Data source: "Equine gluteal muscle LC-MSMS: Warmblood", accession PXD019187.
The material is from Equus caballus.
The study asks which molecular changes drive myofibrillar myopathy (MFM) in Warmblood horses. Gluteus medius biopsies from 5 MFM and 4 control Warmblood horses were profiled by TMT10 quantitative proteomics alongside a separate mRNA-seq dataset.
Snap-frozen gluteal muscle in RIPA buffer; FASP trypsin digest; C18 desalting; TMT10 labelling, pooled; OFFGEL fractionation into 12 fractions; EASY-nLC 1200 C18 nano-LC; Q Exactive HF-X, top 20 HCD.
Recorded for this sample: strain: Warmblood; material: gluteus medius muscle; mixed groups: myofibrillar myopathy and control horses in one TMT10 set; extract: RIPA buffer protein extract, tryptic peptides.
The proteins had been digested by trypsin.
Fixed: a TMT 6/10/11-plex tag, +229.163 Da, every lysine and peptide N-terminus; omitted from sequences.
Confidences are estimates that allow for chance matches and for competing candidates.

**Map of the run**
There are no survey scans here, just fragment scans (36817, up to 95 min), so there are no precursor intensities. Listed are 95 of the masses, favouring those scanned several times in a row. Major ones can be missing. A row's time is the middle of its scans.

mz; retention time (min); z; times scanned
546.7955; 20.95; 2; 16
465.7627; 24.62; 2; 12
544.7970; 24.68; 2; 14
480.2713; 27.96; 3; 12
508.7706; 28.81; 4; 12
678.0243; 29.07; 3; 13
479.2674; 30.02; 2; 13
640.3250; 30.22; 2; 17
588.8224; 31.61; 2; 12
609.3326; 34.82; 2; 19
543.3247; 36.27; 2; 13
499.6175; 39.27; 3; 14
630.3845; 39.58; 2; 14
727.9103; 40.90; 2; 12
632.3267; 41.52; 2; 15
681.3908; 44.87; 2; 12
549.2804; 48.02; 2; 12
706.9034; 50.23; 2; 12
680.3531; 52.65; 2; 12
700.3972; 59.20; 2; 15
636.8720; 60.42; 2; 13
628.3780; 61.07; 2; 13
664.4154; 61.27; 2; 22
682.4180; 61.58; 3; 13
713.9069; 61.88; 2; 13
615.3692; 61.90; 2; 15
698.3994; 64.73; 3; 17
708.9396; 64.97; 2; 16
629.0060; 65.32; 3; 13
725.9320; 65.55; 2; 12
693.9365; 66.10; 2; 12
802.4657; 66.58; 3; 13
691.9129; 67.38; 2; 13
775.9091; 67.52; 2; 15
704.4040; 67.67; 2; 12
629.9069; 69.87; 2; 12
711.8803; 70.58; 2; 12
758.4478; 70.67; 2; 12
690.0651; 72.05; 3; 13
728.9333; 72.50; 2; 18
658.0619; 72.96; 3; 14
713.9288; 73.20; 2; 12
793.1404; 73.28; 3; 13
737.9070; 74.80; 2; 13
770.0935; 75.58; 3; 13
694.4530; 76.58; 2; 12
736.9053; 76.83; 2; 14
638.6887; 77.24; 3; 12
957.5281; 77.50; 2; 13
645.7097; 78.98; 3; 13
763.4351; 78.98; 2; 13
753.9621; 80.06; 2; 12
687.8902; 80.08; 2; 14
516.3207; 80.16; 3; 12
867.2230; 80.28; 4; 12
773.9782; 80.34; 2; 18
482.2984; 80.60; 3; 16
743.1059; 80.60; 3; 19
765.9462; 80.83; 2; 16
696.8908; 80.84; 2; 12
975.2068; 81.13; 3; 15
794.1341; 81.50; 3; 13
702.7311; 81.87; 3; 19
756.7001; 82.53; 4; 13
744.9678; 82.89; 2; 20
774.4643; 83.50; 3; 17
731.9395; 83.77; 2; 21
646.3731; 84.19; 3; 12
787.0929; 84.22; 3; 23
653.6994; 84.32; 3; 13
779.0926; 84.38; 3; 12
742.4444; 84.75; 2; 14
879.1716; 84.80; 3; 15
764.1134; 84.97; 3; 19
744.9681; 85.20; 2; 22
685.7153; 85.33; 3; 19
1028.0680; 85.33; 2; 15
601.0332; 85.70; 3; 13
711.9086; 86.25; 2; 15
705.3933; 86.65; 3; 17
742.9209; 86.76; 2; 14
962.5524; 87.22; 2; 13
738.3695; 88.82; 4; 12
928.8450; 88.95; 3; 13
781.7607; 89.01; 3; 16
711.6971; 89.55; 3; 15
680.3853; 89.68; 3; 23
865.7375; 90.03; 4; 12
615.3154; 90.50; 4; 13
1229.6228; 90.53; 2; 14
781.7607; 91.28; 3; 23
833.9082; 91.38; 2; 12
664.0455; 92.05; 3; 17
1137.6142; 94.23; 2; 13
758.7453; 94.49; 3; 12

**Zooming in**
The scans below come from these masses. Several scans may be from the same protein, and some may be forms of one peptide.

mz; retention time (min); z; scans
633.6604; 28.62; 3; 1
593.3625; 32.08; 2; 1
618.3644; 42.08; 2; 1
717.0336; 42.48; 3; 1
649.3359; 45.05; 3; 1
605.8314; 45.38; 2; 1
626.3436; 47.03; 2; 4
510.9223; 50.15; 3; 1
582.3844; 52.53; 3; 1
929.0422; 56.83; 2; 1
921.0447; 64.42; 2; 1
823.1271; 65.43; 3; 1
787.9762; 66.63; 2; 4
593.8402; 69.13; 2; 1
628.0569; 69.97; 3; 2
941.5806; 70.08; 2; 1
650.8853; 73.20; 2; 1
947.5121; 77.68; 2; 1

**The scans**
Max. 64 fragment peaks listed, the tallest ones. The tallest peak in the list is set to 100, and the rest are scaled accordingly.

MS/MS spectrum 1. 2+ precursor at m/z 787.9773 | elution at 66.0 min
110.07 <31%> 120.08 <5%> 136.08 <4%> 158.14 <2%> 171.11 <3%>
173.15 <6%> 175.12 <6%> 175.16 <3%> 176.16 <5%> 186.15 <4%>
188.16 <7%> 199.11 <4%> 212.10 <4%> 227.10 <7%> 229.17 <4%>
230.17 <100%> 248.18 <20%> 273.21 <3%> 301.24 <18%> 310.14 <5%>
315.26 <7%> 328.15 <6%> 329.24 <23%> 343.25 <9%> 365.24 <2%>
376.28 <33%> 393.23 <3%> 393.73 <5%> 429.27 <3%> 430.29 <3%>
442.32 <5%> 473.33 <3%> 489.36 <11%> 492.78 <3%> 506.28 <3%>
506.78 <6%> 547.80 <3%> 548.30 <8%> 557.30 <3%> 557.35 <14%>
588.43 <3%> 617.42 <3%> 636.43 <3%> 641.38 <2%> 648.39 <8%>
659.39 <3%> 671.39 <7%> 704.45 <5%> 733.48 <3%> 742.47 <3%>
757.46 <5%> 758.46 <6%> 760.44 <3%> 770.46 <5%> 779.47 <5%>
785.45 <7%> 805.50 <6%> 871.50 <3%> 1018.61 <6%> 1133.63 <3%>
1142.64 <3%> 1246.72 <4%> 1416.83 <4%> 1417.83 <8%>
Call: VLDNVTSQLK
P(correct): 99%
Fragment annotation:
230.17  whole tag
301.24  a1
329.24  b1
376.28  y1
442.32  b2
489.36  y2
557.35  b3
617.42  y3
671.39  b4
704.45  y4
742.47  a5
770.46  b5
779.47  prec-NH3^2
805.50  y5
871.50  b6
1018.61  y7
1133.63  y8
1246.72  y9

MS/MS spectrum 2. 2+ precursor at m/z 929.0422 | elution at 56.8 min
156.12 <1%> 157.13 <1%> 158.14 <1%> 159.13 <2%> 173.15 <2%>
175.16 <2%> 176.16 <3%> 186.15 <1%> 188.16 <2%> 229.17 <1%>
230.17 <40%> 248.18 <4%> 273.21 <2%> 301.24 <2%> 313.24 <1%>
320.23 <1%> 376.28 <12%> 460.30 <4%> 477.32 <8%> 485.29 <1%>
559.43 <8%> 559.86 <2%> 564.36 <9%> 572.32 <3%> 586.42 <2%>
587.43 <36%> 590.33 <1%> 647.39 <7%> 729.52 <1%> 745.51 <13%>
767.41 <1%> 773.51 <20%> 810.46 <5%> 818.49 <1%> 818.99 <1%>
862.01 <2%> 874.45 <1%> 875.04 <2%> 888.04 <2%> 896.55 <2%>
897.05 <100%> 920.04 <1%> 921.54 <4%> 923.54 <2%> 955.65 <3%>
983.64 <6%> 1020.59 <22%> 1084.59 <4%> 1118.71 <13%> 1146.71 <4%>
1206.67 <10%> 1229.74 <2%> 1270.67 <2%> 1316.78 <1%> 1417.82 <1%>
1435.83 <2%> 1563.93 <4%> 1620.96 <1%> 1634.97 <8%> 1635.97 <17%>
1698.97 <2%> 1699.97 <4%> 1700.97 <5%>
Call: KWPLYM[Oxidation]STK
P(correct): 99%
Fragment annotation:
230.17  whole tag
376.28  y1
460.30  y2-NH3
477.32  y2
559.43  a1
564.36  y3
587.43  b1
647.39  y4-CH4SO
745.51  a2
773.51  b2
810.46  y5-CH4SO
874.45  y5
897.05  prec-CH4SO^2
920.04  prec-H2O^2
923.54  y6-CH4SO
955.65  a4
983.64  b4
1020.59  y7-CH4SO
1084.59  y7
1118.71  a5
1146.71  b5
1206.67  y8-CH4SO
1229.74  b6-CH4SO
1270.67  y8
1316.78  b7-CH4SO
1417.82  b8-CH4SO

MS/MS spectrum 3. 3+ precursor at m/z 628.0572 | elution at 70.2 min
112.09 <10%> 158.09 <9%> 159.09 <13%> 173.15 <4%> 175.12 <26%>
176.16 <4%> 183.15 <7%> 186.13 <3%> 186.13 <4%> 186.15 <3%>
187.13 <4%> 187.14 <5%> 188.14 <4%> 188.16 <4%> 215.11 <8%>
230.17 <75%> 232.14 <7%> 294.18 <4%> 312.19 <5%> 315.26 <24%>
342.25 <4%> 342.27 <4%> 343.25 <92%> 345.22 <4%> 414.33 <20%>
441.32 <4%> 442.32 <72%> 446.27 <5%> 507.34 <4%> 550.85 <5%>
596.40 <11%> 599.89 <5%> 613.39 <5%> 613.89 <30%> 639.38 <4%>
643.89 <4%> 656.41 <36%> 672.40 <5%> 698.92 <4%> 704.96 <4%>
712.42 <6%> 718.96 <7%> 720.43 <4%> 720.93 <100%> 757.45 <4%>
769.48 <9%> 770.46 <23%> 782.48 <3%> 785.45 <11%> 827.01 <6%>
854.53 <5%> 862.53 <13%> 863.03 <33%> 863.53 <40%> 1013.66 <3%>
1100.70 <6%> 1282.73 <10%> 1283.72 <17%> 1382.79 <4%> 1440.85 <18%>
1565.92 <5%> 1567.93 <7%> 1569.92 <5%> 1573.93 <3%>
Call: LVPGWSKPITIGR
P(correct): 99%
Fragment annotation:
112.09  Imm-R-NH3
158.09  y1-NH3
159.09  Imm-W
175.12  y1
215.11  y2-NH3
230.17  whole tag
232.14  y2
294.18  int. PIT-H2O
312.19  int. PIT
315.26  a1
343.25  b1
345.22  y3
414.33  a2
442.32  b2
446.27  y4
507.34  y7^2
550.85  y8^2
596.40  b4
613.89  b7^2
639.38  y6-NH3
643.89  y9^2
656.41  y6
672.40  y10^2
712.42  y11-NH3^2
718.96  b9^2
720.93  y11^2
769.48  b10^2
770.46  y12^2
782.48  b5
785.45  int. PGWSK
854.53  b12^2
1013.66  y7
1100.70  y8
1440.85  y11

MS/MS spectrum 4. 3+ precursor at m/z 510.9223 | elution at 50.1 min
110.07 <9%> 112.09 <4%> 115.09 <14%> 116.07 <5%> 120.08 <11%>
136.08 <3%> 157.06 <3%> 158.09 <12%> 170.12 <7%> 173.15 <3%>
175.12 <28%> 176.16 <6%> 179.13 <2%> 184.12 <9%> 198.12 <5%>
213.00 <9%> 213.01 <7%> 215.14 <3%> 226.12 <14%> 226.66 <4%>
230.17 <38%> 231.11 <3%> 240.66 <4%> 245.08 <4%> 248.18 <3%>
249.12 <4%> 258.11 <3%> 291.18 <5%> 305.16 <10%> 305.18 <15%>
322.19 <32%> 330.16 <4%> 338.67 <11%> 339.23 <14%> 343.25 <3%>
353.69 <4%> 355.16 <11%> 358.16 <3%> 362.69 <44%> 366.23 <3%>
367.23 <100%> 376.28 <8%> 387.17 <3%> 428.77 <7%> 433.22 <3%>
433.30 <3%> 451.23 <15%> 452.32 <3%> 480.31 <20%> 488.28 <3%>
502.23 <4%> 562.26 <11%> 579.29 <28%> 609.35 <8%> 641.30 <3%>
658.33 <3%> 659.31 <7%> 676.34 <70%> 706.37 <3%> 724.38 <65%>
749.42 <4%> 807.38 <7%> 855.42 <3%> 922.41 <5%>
Call: HIEDMPQEFR
P(correct): 99%
Fragment annotation:
110.07  Imm-H
112.09  Imm-R-NH3
120.08  Imm-F
158.09  y1-NH3
175.12  y1
184.12  b1^2
226.12  y3^2
230.17  whole tag
240.66  b2^2
245.08  int. ED
258.11  int. QE
305.16  y2-NH3
305.18  b3^2
322.19  y2
330.16  y5-NH3^2
338.67  y5^2
339.23  a1
353.69  b4-H2O^2
355.16  int. PQE
358.16  int. IED
362.69  b4^2
367.23  b1
433.22  y3-H2O
451.23  y3
452.32  a2
480.31  b2
502.23  int. PQEF
562.26  y4-NH3
579.29  y4
609.35  b3
658.33  y5-H2O
659.31  y5-NH3
676.34  y5
706.37  b4-H2O
724.38  b4
807.38  y6
855.42  b5
922.41  y7

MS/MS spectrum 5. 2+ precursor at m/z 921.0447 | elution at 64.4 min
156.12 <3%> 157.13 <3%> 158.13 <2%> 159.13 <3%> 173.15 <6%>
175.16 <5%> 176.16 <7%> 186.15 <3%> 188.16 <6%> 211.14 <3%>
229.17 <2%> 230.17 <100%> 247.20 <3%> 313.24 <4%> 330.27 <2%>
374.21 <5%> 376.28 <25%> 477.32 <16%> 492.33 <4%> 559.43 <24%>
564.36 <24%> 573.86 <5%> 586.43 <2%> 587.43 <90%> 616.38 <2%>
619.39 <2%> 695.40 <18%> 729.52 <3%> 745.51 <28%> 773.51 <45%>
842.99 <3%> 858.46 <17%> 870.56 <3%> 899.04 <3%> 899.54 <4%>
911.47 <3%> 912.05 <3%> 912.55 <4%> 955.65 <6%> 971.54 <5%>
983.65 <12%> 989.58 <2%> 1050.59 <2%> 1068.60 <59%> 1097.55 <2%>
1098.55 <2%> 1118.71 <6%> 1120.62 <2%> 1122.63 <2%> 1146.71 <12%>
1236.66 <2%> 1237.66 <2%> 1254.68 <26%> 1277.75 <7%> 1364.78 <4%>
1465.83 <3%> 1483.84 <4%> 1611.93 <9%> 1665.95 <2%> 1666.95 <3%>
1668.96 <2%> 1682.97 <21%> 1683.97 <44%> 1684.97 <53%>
Relative to scan 2, this peptide measures about 15.99 Da lighter. The peaks in common include that scan's b1, b2, b4, b5, y1, y2 and y3. Moved by the same mass: scan 2's y5 to 858.46, y7 to 1068.60, y8 to 1254.68.
Call: KWPLYMSTK
P(correct): 99%
Fragment annotation:
211.14  int. PL
230.17  whole tag
374.21  int. PLY
376.28  y1
477.32  y2
492.33  b4^2
559.43  a1
564.36  y3
573.86  b5^2
587.43  b1
695.40  y4
745.51  a2
773.51  b2
858.46  y5
870.56  b3
912.05  prec-H2O^2
912.55  prec-H2O^2 isotope
955.65  a4
971.54  y6
983.65  b4
1050.59  y7-H2O
1068.60  y7
1118.71  a5
1146.71  b5
1236.66  y8-H2O
1237.66  y8-H2O isotope
1254.68  y8
1277.75  b6
1364.78  b7
1465.83  b8

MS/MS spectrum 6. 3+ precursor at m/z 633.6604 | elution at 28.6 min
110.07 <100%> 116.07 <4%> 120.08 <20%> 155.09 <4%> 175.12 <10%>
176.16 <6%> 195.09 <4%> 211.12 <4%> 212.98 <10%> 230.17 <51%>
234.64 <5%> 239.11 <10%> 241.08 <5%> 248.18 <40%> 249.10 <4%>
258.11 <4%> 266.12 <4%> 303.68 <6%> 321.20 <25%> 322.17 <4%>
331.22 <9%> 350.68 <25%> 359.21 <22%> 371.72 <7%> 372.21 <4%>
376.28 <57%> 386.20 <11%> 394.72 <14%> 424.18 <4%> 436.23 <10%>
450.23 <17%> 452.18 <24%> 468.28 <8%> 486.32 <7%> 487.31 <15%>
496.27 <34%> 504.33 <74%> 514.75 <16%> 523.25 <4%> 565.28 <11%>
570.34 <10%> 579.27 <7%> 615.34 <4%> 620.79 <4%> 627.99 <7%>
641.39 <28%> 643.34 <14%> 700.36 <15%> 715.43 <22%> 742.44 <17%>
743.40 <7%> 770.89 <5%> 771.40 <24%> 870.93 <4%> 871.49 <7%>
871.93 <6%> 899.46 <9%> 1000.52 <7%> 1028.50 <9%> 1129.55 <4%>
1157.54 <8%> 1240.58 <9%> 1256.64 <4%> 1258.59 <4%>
Call: EHFGAQEETHQK
P(correct): 99%
Fragment annotation:
110.07  Imm-H
120.08  Imm-F
211.12  int. TH-CO
230.17  whole tag
239.11  int. TH
258.11  int. QE
266.12  int. HQ
321.20  y3^2
322.17  b3^2
331.22  a1
350.68  b4^2
359.21  b1
371.72  y4^2
376.28  y1
386.20  b5^2
450.23  b6^2
468.28  a2
486.32  y2-H2O
487.31  y2-NH3
496.27  b2
504.33  y2
514.75  b7^2
579.27  b8^2
615.34  a3
620.79  b9-H2O^2
641.39  y3
643.34  b3
700.36  b4
742.44  y4
743.40  a5
770.89  y11^2
771.40  b5
871.49  y5
899.46  b6
1000.52  y6
1028.50  b7
1129.55  a8
1157.54  b8
1240.58  b9-H2O
1256.64  y9
1258.59  b9

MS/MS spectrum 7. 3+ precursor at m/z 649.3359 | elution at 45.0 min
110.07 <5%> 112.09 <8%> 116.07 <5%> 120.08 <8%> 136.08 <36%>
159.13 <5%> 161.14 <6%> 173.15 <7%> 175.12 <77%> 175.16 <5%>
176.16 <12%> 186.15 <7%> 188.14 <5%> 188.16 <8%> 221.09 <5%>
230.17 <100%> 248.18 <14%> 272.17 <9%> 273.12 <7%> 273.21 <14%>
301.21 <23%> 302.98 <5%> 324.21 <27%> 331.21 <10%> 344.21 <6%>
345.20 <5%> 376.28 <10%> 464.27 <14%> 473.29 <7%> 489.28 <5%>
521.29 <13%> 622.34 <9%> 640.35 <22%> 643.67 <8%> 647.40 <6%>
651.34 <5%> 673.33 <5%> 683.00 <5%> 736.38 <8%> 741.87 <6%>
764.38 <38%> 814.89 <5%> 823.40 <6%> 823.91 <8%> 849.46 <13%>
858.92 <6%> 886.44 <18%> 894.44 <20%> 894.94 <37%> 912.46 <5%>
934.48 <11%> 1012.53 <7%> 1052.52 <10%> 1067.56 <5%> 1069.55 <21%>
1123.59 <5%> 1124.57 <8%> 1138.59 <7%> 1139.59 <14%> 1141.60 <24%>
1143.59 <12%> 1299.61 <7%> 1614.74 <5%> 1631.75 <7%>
Call: AYGENIGYSDKDR
P(correct): 99%
Fragment annotation:
112.09  Imm-R-NH3
136.08  Imm-Y
175.12  y1
221.09  int. YG
230.17  whole tag
273.12  y2-NH3
273.21  a1
301.21  b1
324.21  y3^2
464.27  b2
473.29  int. DK
521.29  b3
643.67  prec-NH3^3
647.40  y3
736.38  a5
741.87  y11^2
764.38  b5
814.89  y12-NH3^2
823.40  y12^2
823.91  y12^2 isotope
849.46  y5
886.44  b12^2
934.48  b7
1012.53  y6
1052.52  y7-NH3
1069.55  y7
1299.61  b10

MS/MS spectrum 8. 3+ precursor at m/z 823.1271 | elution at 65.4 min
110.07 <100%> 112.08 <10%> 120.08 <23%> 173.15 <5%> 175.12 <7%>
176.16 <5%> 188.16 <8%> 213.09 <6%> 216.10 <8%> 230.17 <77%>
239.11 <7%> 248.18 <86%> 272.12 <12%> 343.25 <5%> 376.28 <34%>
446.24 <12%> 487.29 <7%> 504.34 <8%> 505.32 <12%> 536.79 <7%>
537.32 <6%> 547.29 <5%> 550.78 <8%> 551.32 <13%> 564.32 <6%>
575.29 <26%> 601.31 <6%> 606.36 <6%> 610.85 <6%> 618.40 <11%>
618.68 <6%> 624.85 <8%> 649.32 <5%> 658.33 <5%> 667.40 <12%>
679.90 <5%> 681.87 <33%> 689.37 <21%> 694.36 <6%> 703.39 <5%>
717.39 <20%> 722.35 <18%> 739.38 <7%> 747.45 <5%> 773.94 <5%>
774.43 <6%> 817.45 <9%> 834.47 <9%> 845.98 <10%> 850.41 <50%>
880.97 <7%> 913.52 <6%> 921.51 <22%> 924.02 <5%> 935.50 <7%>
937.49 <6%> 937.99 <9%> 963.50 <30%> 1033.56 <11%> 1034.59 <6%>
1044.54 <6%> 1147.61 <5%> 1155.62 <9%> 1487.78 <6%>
Call: QKEEQFNALSSELEK
P(correct): 99%
Fragment annotation:
120.08  Imm-F
230.17  whole tag
376.28  y1
446.24  int. FNAL
487.29  b4^2
505.32  y2
551.32  b5^2
618.40  y3
624.85  b6^2
681.87  b7^2
717.39  b8^2
739.38  y11-NH3^2
747.45  y4
773.94  b9^2
774.43  b9^2 isotope
817.45  b10^2
834.47  y5
921.51  y6
1034.59  y7

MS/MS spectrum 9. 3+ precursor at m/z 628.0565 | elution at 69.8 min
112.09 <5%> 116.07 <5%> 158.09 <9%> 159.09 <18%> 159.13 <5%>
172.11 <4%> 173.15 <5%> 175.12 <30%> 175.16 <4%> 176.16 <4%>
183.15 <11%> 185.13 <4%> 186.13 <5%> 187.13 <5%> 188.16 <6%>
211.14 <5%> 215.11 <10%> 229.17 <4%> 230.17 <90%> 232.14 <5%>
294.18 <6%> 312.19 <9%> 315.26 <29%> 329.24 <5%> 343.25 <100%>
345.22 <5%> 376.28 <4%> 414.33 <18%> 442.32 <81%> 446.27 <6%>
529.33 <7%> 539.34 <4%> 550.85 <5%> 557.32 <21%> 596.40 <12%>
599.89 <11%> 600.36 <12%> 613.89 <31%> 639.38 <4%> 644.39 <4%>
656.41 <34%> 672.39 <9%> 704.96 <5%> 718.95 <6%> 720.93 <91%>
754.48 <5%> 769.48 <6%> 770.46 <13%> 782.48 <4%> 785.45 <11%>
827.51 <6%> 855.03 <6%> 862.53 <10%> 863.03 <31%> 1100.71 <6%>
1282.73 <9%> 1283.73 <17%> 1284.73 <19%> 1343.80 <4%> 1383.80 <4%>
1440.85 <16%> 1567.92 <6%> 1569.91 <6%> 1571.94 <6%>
The same precursor as scan 3 and at about the same time. Recurring here: scan 3's y2, y3, y4, y6, y8^2, y11, y11^2 and y12^2.
Call: LVPGWSKPITIGR
P(correct): 99%
Fragment annotation:
112.09  Imm-R-NH3
158.09  y1-NH3
159.09  Imm-W
175.12  y1
183.15  int. PI-CO
211.14  int. PI
215.11  y2-NH3
230.17  whole tag
232.14  y2
294.18  int. PIT-H2O
312.19  int. PIT
315.26  a1
343.25  b1
345.22  y3
414.33  a2
442.32  b2
446.27  y4
550.85  y8^2
596.40  b4
613.89  b7^2
639.38  y6-NH3
656.41  y6
718.95  b9^2
720.93  y11^2
754.48  a5
769.48  b10^2
770.46  y12^2
782.48  b5
785.45  int. PGWSK
1343.80  y10
1440.85  y11

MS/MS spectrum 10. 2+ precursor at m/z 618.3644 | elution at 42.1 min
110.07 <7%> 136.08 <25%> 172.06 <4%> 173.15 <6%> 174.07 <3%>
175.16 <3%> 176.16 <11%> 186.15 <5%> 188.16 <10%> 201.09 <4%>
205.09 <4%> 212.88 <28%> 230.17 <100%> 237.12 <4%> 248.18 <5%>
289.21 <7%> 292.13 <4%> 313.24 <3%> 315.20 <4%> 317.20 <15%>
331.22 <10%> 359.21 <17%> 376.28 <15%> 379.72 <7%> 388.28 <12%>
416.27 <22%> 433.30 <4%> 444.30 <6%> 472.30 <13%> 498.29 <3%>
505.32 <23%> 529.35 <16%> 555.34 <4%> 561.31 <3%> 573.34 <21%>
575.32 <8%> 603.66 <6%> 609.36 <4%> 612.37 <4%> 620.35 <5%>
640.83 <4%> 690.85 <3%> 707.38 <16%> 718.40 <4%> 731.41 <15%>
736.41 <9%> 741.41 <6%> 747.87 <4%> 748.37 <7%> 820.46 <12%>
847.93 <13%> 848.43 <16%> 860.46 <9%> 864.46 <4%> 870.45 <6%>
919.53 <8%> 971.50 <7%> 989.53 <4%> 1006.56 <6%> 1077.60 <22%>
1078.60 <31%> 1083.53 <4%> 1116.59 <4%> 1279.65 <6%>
Call: SVISDEK
P(correct): 99%
Fragment annotation:
230.17  whole tag
289.21  a1
317.20  b1
376.28  y1
388.28  a2
416.27  b2
505.32  y2
529.35  b3
609.36  prec-H2O^2
620.35  y3
707.38  y4
731.41  b5
820.46  y5
860.46  b6
919.53  y6

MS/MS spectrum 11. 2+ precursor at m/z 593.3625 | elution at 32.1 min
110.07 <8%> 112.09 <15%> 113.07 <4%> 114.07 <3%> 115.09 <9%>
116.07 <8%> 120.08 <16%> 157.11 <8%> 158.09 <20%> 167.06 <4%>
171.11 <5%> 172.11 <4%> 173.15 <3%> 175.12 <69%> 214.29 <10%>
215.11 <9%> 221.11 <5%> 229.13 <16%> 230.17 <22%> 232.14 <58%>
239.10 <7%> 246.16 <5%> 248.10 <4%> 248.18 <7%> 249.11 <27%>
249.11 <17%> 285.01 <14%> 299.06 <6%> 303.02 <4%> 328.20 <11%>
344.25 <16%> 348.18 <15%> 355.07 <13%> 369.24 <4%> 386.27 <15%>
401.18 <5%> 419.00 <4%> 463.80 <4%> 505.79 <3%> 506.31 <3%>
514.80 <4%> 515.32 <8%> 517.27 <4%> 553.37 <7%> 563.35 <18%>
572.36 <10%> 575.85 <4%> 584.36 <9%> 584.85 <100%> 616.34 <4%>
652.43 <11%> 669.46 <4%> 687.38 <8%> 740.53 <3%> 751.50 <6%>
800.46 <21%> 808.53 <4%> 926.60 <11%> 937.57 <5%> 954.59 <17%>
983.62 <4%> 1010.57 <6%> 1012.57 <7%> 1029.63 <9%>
Call: RIAVVGEGR
P(correct): 99%
Fragment annotation:
112.09  Imm-R-NH3
157.11  y1-H2O
158.09  y1-NH3
171.11  int. AV
175.12  y1
215.11  y2-NH3
230.17  whole tag
232.14  y2
386.27  b1
401.18  y4-NH3
506.31  b8^2
517.27  y5
553.37  b3-NH3
584.36  prec-H2O^2
584.85  prec-NH3^2
616.34  y6
652.43  b4-NH3
669.46  b4
687.38  y7
751.50  b5-NH3
800.46  y8
808.53  b6-NH3
926.60  a7
937.57  b7-NH3
954.59  b7

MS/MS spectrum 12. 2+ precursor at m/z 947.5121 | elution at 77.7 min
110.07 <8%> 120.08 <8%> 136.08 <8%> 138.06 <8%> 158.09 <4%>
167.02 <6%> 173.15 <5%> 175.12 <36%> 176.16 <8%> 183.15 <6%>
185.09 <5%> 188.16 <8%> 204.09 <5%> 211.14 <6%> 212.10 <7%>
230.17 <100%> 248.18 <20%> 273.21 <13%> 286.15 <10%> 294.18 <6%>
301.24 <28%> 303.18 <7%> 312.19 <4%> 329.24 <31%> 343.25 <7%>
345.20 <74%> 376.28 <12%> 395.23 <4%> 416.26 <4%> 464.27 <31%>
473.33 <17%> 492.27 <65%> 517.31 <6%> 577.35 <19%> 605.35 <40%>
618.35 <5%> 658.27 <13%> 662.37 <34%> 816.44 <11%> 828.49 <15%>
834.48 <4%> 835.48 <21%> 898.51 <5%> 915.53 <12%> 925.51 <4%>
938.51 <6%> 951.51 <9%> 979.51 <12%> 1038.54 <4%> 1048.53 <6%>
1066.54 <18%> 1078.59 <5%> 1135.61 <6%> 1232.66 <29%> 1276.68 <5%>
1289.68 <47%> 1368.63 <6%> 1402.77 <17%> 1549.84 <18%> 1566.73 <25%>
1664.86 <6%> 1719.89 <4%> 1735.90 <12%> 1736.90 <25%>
Call: DFLGPGYSPLTTIQR
P(correct): 99%
Fragment annotation:
120.08  Imm-F
136.08  Imm-Y
158.09  y1-NH3
175.12  y1
183.15  int. PL-CO
185.09  int. SP
211.14  int. PL
212.10  int. GPG
230.17  whole tag
286.15  y2-NH3
294.18  int. PLT-H2O
303.18  y2
312.19  int. PLT
345.20  b1
416.26  y3
464.27  a2
492.27  b2
517.31  y4
577.35  a3
605.35  b3
618.35  y5
662.37  b4
816.44  b6
828.49  y7
915.53  y8
938.51  prec-H2O^2
951.51  a7
979.51  b7
1038.54  a8
1048.53  b8-H2O
1066.54  b8
1078.59  y9
1135.61  y10
1232.66  y11
1276.68  b10
1289.68  y12
1402.77  y13
1549.84  y14

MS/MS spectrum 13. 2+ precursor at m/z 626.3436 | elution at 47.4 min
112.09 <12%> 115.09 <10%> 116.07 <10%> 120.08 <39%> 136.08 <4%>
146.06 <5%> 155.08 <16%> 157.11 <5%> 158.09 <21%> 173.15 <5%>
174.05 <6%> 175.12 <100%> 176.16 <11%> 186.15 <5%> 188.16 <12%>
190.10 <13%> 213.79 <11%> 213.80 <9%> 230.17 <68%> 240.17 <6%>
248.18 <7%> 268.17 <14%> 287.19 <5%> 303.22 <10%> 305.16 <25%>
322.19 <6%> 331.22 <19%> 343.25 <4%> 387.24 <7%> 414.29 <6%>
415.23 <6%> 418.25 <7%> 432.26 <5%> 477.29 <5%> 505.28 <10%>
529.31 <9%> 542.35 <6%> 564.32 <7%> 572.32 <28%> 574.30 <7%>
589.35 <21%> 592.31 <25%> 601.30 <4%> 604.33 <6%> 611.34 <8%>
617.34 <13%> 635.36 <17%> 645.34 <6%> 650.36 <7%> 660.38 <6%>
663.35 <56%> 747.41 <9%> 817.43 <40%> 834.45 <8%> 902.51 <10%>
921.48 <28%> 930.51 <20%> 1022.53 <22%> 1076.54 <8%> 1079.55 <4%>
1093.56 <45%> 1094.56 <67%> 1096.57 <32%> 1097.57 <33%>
Call: TSSSAPGLFR
P(correct): 99%
Fragment annotation:
112.09  Imm-R-NH3
120.08  Imm-F
155.08  int. PG
157.11  y1-H2O
158.09  y1-NH3
175.12  y1
230.17  whole tag
268.17  int. PGL
303.22  a1
305.16  y2-NH3
322.19  y2
331.22  b1
415.23  int. PGLF
418.25  b2
477.29  a3
505.28  b3
564.32  a4
572.32  y5-NH3
574.30  b4-H2O
589.35  y5
592.31  b4
617.34  prec-H2O^2
635.36  a5
645.34  b5-H2O
660.38  y6
663.35  b5
747.41  y7
817.43  b7
834.45  y8
902.51  a8
921.48  y9
930.51  b8

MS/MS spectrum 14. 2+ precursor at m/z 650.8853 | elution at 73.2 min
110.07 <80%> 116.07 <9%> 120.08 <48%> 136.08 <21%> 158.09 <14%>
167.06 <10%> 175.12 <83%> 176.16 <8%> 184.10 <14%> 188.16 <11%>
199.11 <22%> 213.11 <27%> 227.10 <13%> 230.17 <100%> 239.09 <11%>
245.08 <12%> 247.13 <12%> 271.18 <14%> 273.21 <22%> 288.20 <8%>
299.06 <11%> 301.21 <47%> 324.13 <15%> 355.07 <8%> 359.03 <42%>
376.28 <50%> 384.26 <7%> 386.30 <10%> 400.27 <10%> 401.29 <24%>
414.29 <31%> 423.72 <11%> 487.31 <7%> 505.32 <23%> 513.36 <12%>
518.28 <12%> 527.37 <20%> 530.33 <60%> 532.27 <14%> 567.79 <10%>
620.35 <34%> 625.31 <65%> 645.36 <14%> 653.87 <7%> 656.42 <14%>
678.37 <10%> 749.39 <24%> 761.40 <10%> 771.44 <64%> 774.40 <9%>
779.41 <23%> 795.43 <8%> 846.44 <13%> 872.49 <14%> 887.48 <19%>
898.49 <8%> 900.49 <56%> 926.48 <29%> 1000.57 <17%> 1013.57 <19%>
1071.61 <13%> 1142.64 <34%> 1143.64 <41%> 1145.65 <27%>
Call: ALLEDELLR
P(correct): 99%
Fragment annotation:
158.09  y1-NH3
175.12  y1
230.17  whole tag
271.18  y2-NH3
273.21  a1
288.20  y2
301.21  b1
384.26  y3-NH3
386.30  a2
401.29  y3
414.29  b2
527.37  b3
530.33  y4
645.36  y5
656.42  b4
771.44  b5
774.40  y6
872.49  a6
887.48  y7
900.49  b6
1000.57  y8
1013.57  b7

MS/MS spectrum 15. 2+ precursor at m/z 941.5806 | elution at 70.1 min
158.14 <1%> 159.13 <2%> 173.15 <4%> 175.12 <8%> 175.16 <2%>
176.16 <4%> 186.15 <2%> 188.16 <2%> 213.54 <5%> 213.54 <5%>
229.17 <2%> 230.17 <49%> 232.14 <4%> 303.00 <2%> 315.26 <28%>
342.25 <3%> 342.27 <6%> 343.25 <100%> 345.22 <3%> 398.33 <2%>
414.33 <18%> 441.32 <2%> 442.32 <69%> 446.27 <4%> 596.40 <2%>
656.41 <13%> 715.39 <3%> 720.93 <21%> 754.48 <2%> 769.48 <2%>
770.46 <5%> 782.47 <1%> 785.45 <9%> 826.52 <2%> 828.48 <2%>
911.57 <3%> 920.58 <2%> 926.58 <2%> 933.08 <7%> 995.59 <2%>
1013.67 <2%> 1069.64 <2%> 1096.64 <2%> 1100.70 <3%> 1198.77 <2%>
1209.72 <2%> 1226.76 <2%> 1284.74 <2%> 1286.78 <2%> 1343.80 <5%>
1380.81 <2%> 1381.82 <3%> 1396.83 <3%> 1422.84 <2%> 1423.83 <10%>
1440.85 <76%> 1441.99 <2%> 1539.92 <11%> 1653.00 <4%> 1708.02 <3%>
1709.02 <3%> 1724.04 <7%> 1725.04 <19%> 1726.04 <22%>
Same neutral mass as scan 9, in a different charge state and at about the same time. Recurring here: that scan's y2, y3, y4, y6, y10, y11, y11^2 and y12^2.
Call: LVPGWSKPITIGR
P(correct): 99%
Fragment annotation:
175.12  y1
230.17  whole tag
232.14  y2
315.26  a1
343.25  b1
345.22  y3
414.33  a2
442.32  b2
446.27  y4
596.40  b4
656.41  y6
720.93  y11^2
754.48  a5
769.48  b10^2
770.46  y12^2
782.47  b5
785.45  int. PGWSK
933.08  prec-NH3^2
1013.67  y7
1100.70  y8
1198.77  a7
1226.76  b7
1286.78  y9
1343.80  y10
1422.84  y11-H2O
1423.83  y11-NH3
1440.85  y11
1539.92  y12

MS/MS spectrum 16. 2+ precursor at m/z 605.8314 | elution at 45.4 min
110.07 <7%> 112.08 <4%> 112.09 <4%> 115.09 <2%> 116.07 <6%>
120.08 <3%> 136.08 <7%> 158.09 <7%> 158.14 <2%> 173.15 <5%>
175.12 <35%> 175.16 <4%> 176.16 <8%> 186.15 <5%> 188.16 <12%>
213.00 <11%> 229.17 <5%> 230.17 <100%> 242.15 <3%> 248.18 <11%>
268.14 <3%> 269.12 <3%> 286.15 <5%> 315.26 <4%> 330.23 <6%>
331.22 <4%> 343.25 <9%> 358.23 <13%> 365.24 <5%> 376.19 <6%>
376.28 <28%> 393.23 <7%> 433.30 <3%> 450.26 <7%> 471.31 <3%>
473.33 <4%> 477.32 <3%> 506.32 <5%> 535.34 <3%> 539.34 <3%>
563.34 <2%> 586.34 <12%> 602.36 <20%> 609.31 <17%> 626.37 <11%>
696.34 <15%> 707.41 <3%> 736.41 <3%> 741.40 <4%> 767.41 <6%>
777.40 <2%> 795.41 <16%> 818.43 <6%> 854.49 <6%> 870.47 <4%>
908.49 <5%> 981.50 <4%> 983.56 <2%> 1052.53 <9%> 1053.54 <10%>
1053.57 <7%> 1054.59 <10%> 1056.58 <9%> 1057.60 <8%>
Call: YTDSVLQR
P(correct): 99%
Fragment annotation:
112.09  Imm-R-NH3
136.08  Imm-Y
158.09  y1-NH3
175.12  y1
230.17  whole tag
286.15  y2-NH3
365.24  a1
393.23  b1
602.36  y5
609.31  b3
696.34  b4
767.41  a5
777.40  b5-H2O
795.41  b5
818.43  y7
908.49  b6

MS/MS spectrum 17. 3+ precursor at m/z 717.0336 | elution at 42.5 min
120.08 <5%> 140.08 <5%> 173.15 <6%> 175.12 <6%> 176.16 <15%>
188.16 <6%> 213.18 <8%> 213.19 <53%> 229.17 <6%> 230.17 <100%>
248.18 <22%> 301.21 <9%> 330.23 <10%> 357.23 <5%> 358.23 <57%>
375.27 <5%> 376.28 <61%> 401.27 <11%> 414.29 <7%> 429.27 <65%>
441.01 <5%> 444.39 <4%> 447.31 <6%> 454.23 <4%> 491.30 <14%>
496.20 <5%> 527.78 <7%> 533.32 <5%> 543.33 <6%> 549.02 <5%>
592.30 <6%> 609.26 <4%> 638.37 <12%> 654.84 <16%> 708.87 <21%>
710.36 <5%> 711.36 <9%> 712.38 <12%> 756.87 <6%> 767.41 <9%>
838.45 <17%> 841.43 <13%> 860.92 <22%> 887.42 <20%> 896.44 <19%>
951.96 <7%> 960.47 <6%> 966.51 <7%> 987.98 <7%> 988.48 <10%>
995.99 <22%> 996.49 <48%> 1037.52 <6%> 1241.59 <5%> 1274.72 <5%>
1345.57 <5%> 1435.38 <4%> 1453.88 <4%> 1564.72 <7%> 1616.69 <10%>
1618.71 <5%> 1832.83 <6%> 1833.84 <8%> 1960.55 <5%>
Call: QAPGEEGREQAEFDK
P(correct): 99%
Fragment annotation:
120.08  Imm-F
230.17  whole tag
330.23  a1
358.23  b1
376.28  y1
401.27  a2
429.27  b2
491.30  y2
527.78  b8^2
592.30  b9^2
638.37  y3
654.84  y9^2
710.36  y10-H2O^2
711.36  prec-NH3^3
712.38  b5
767.41  y4
838.45  y5
841.43  b6
860.92  y13^2
887.42  b14^2
896.44  y14^2
966.51  y6
1037.52  b8-NH3

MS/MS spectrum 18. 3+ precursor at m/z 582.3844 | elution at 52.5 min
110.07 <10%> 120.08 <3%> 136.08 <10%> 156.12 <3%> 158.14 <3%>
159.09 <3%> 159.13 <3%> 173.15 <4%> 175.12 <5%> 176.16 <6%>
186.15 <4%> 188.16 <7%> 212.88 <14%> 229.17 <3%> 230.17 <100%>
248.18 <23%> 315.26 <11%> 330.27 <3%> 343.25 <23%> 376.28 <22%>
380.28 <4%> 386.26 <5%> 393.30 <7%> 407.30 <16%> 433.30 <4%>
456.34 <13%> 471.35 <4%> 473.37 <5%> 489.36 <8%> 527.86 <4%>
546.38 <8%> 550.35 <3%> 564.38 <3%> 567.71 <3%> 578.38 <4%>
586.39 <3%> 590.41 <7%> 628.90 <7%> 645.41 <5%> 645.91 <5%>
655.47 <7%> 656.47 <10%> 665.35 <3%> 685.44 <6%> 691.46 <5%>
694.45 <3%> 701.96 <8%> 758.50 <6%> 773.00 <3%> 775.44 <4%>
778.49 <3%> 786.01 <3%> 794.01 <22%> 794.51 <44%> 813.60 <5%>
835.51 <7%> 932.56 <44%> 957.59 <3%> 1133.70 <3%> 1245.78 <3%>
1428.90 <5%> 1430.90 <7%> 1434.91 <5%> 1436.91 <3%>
Call: ILKPGSTTLK
P(correct): 99%
Fragment annotation:
230.17  whole tag
315.26  a1
343.25  b1
376.28  y1
407.30  b3^2
456.34  b2
471.35  y2-H2O
489.36  y2
527.86  b6^2
578.38  b7^2
590.41  y3
628.90  b8^2
645.41  y8^2
645.91  y8^2 isotope
685.44  b9^2
691.46  y4
701.96  y9^2
778.49  y5
813.60  b3
835.51  y6
932.56  y7

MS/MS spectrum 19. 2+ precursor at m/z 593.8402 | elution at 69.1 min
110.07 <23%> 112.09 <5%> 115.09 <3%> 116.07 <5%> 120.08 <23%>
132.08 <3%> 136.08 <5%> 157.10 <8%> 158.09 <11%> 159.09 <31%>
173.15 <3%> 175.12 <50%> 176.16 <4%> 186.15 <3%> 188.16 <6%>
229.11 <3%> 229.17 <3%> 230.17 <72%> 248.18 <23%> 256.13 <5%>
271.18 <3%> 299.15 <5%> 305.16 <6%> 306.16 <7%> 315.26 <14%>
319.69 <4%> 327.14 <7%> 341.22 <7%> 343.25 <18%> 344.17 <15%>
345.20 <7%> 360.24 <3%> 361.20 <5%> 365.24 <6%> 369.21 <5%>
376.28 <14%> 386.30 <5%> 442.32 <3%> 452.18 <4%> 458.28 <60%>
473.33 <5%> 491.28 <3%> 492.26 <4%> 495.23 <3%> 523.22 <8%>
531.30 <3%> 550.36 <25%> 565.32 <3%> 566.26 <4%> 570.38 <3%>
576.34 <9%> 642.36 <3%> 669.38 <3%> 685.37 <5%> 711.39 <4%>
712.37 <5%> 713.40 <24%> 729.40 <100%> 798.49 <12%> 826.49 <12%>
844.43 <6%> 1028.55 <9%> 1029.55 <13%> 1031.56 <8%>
Call: IDPTGIWR
P(correct): 99%
Fragment annotation:
112.09  Imm-R-NH3
158.09  y1-NH3
159.09  Imm-W
175.12  y1
230.17  whole tag
256.13  int. PTG
315.26  a1
343.25  b1
344.17  y2-NH3
361.20  y2
369.21  int. PTGI
458.28  b2
531.30  y4
711.39  y6-H2O
712.37  y6-NH3
713.40  b5
729.40  y6
798.49  a6
826.49  b6
844.43  y7

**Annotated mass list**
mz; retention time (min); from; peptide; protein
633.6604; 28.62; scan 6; EHFGAQEETHQK; CLIP1
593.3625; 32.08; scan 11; RIAVVGEGR; WDR1
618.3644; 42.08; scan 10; SVISDEK; SYNM
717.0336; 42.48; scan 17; QAPGEEGREQAEFDK; SYNM
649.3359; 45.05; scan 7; AYGENIGYSDKDR; ATP1B1
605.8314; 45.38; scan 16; YTDSVLQR; SYNM
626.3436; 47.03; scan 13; TSSSAPGLFR; SYNM
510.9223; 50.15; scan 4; HIEDMPQEFR; SYNM
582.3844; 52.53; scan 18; ILKPGSTTLK; CLIP1
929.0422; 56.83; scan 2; KWPLYM[Oxidation]STK; IDH2
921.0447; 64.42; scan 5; KWPLYMSTK; IDH2
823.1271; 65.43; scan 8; QKEEQFNALSSELEK; CLIP1
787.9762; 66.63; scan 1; VLDNVTSQLK; CLIP1
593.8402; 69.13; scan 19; IDPTGIWR; SYNM
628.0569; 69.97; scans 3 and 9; LVPGWSKPITIGR; IDH2
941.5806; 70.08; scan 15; LVPGWSKPITIGR; IDH2
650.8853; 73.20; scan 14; ALLEDELLR; SYNM
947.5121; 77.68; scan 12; DFLGPGYSPLTTIQR; SYNM

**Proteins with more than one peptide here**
- Scans 1, 6, 8 and 18: 4 peptides of CAP-Gly domain containing linker protein 1 (CLIP1, A0A3Q2HLV0). These scans cover residues 15-24, 529-540, 712-721 and 837-851 of its 2148 residues.
- Scans 2, 3, 5, 9 and 15: 2 peptides of Isocitrate dehydrogenase [NADP] (IDH2, A0A5F5PUT8). These scans cover residues 180-192 and 263-271 of its 472 residues.
- Scans 4, 10, 12, 13, 14, 16, 17 and 19: 8 peptides of Synemin (SYNM, A0A9L0S1K2). These scans cover residues 249-257, 329-338, 344-351, 395-409, 425-434, 1127-1134, 1517-1531 and 1543-1549 of its 1568 residues.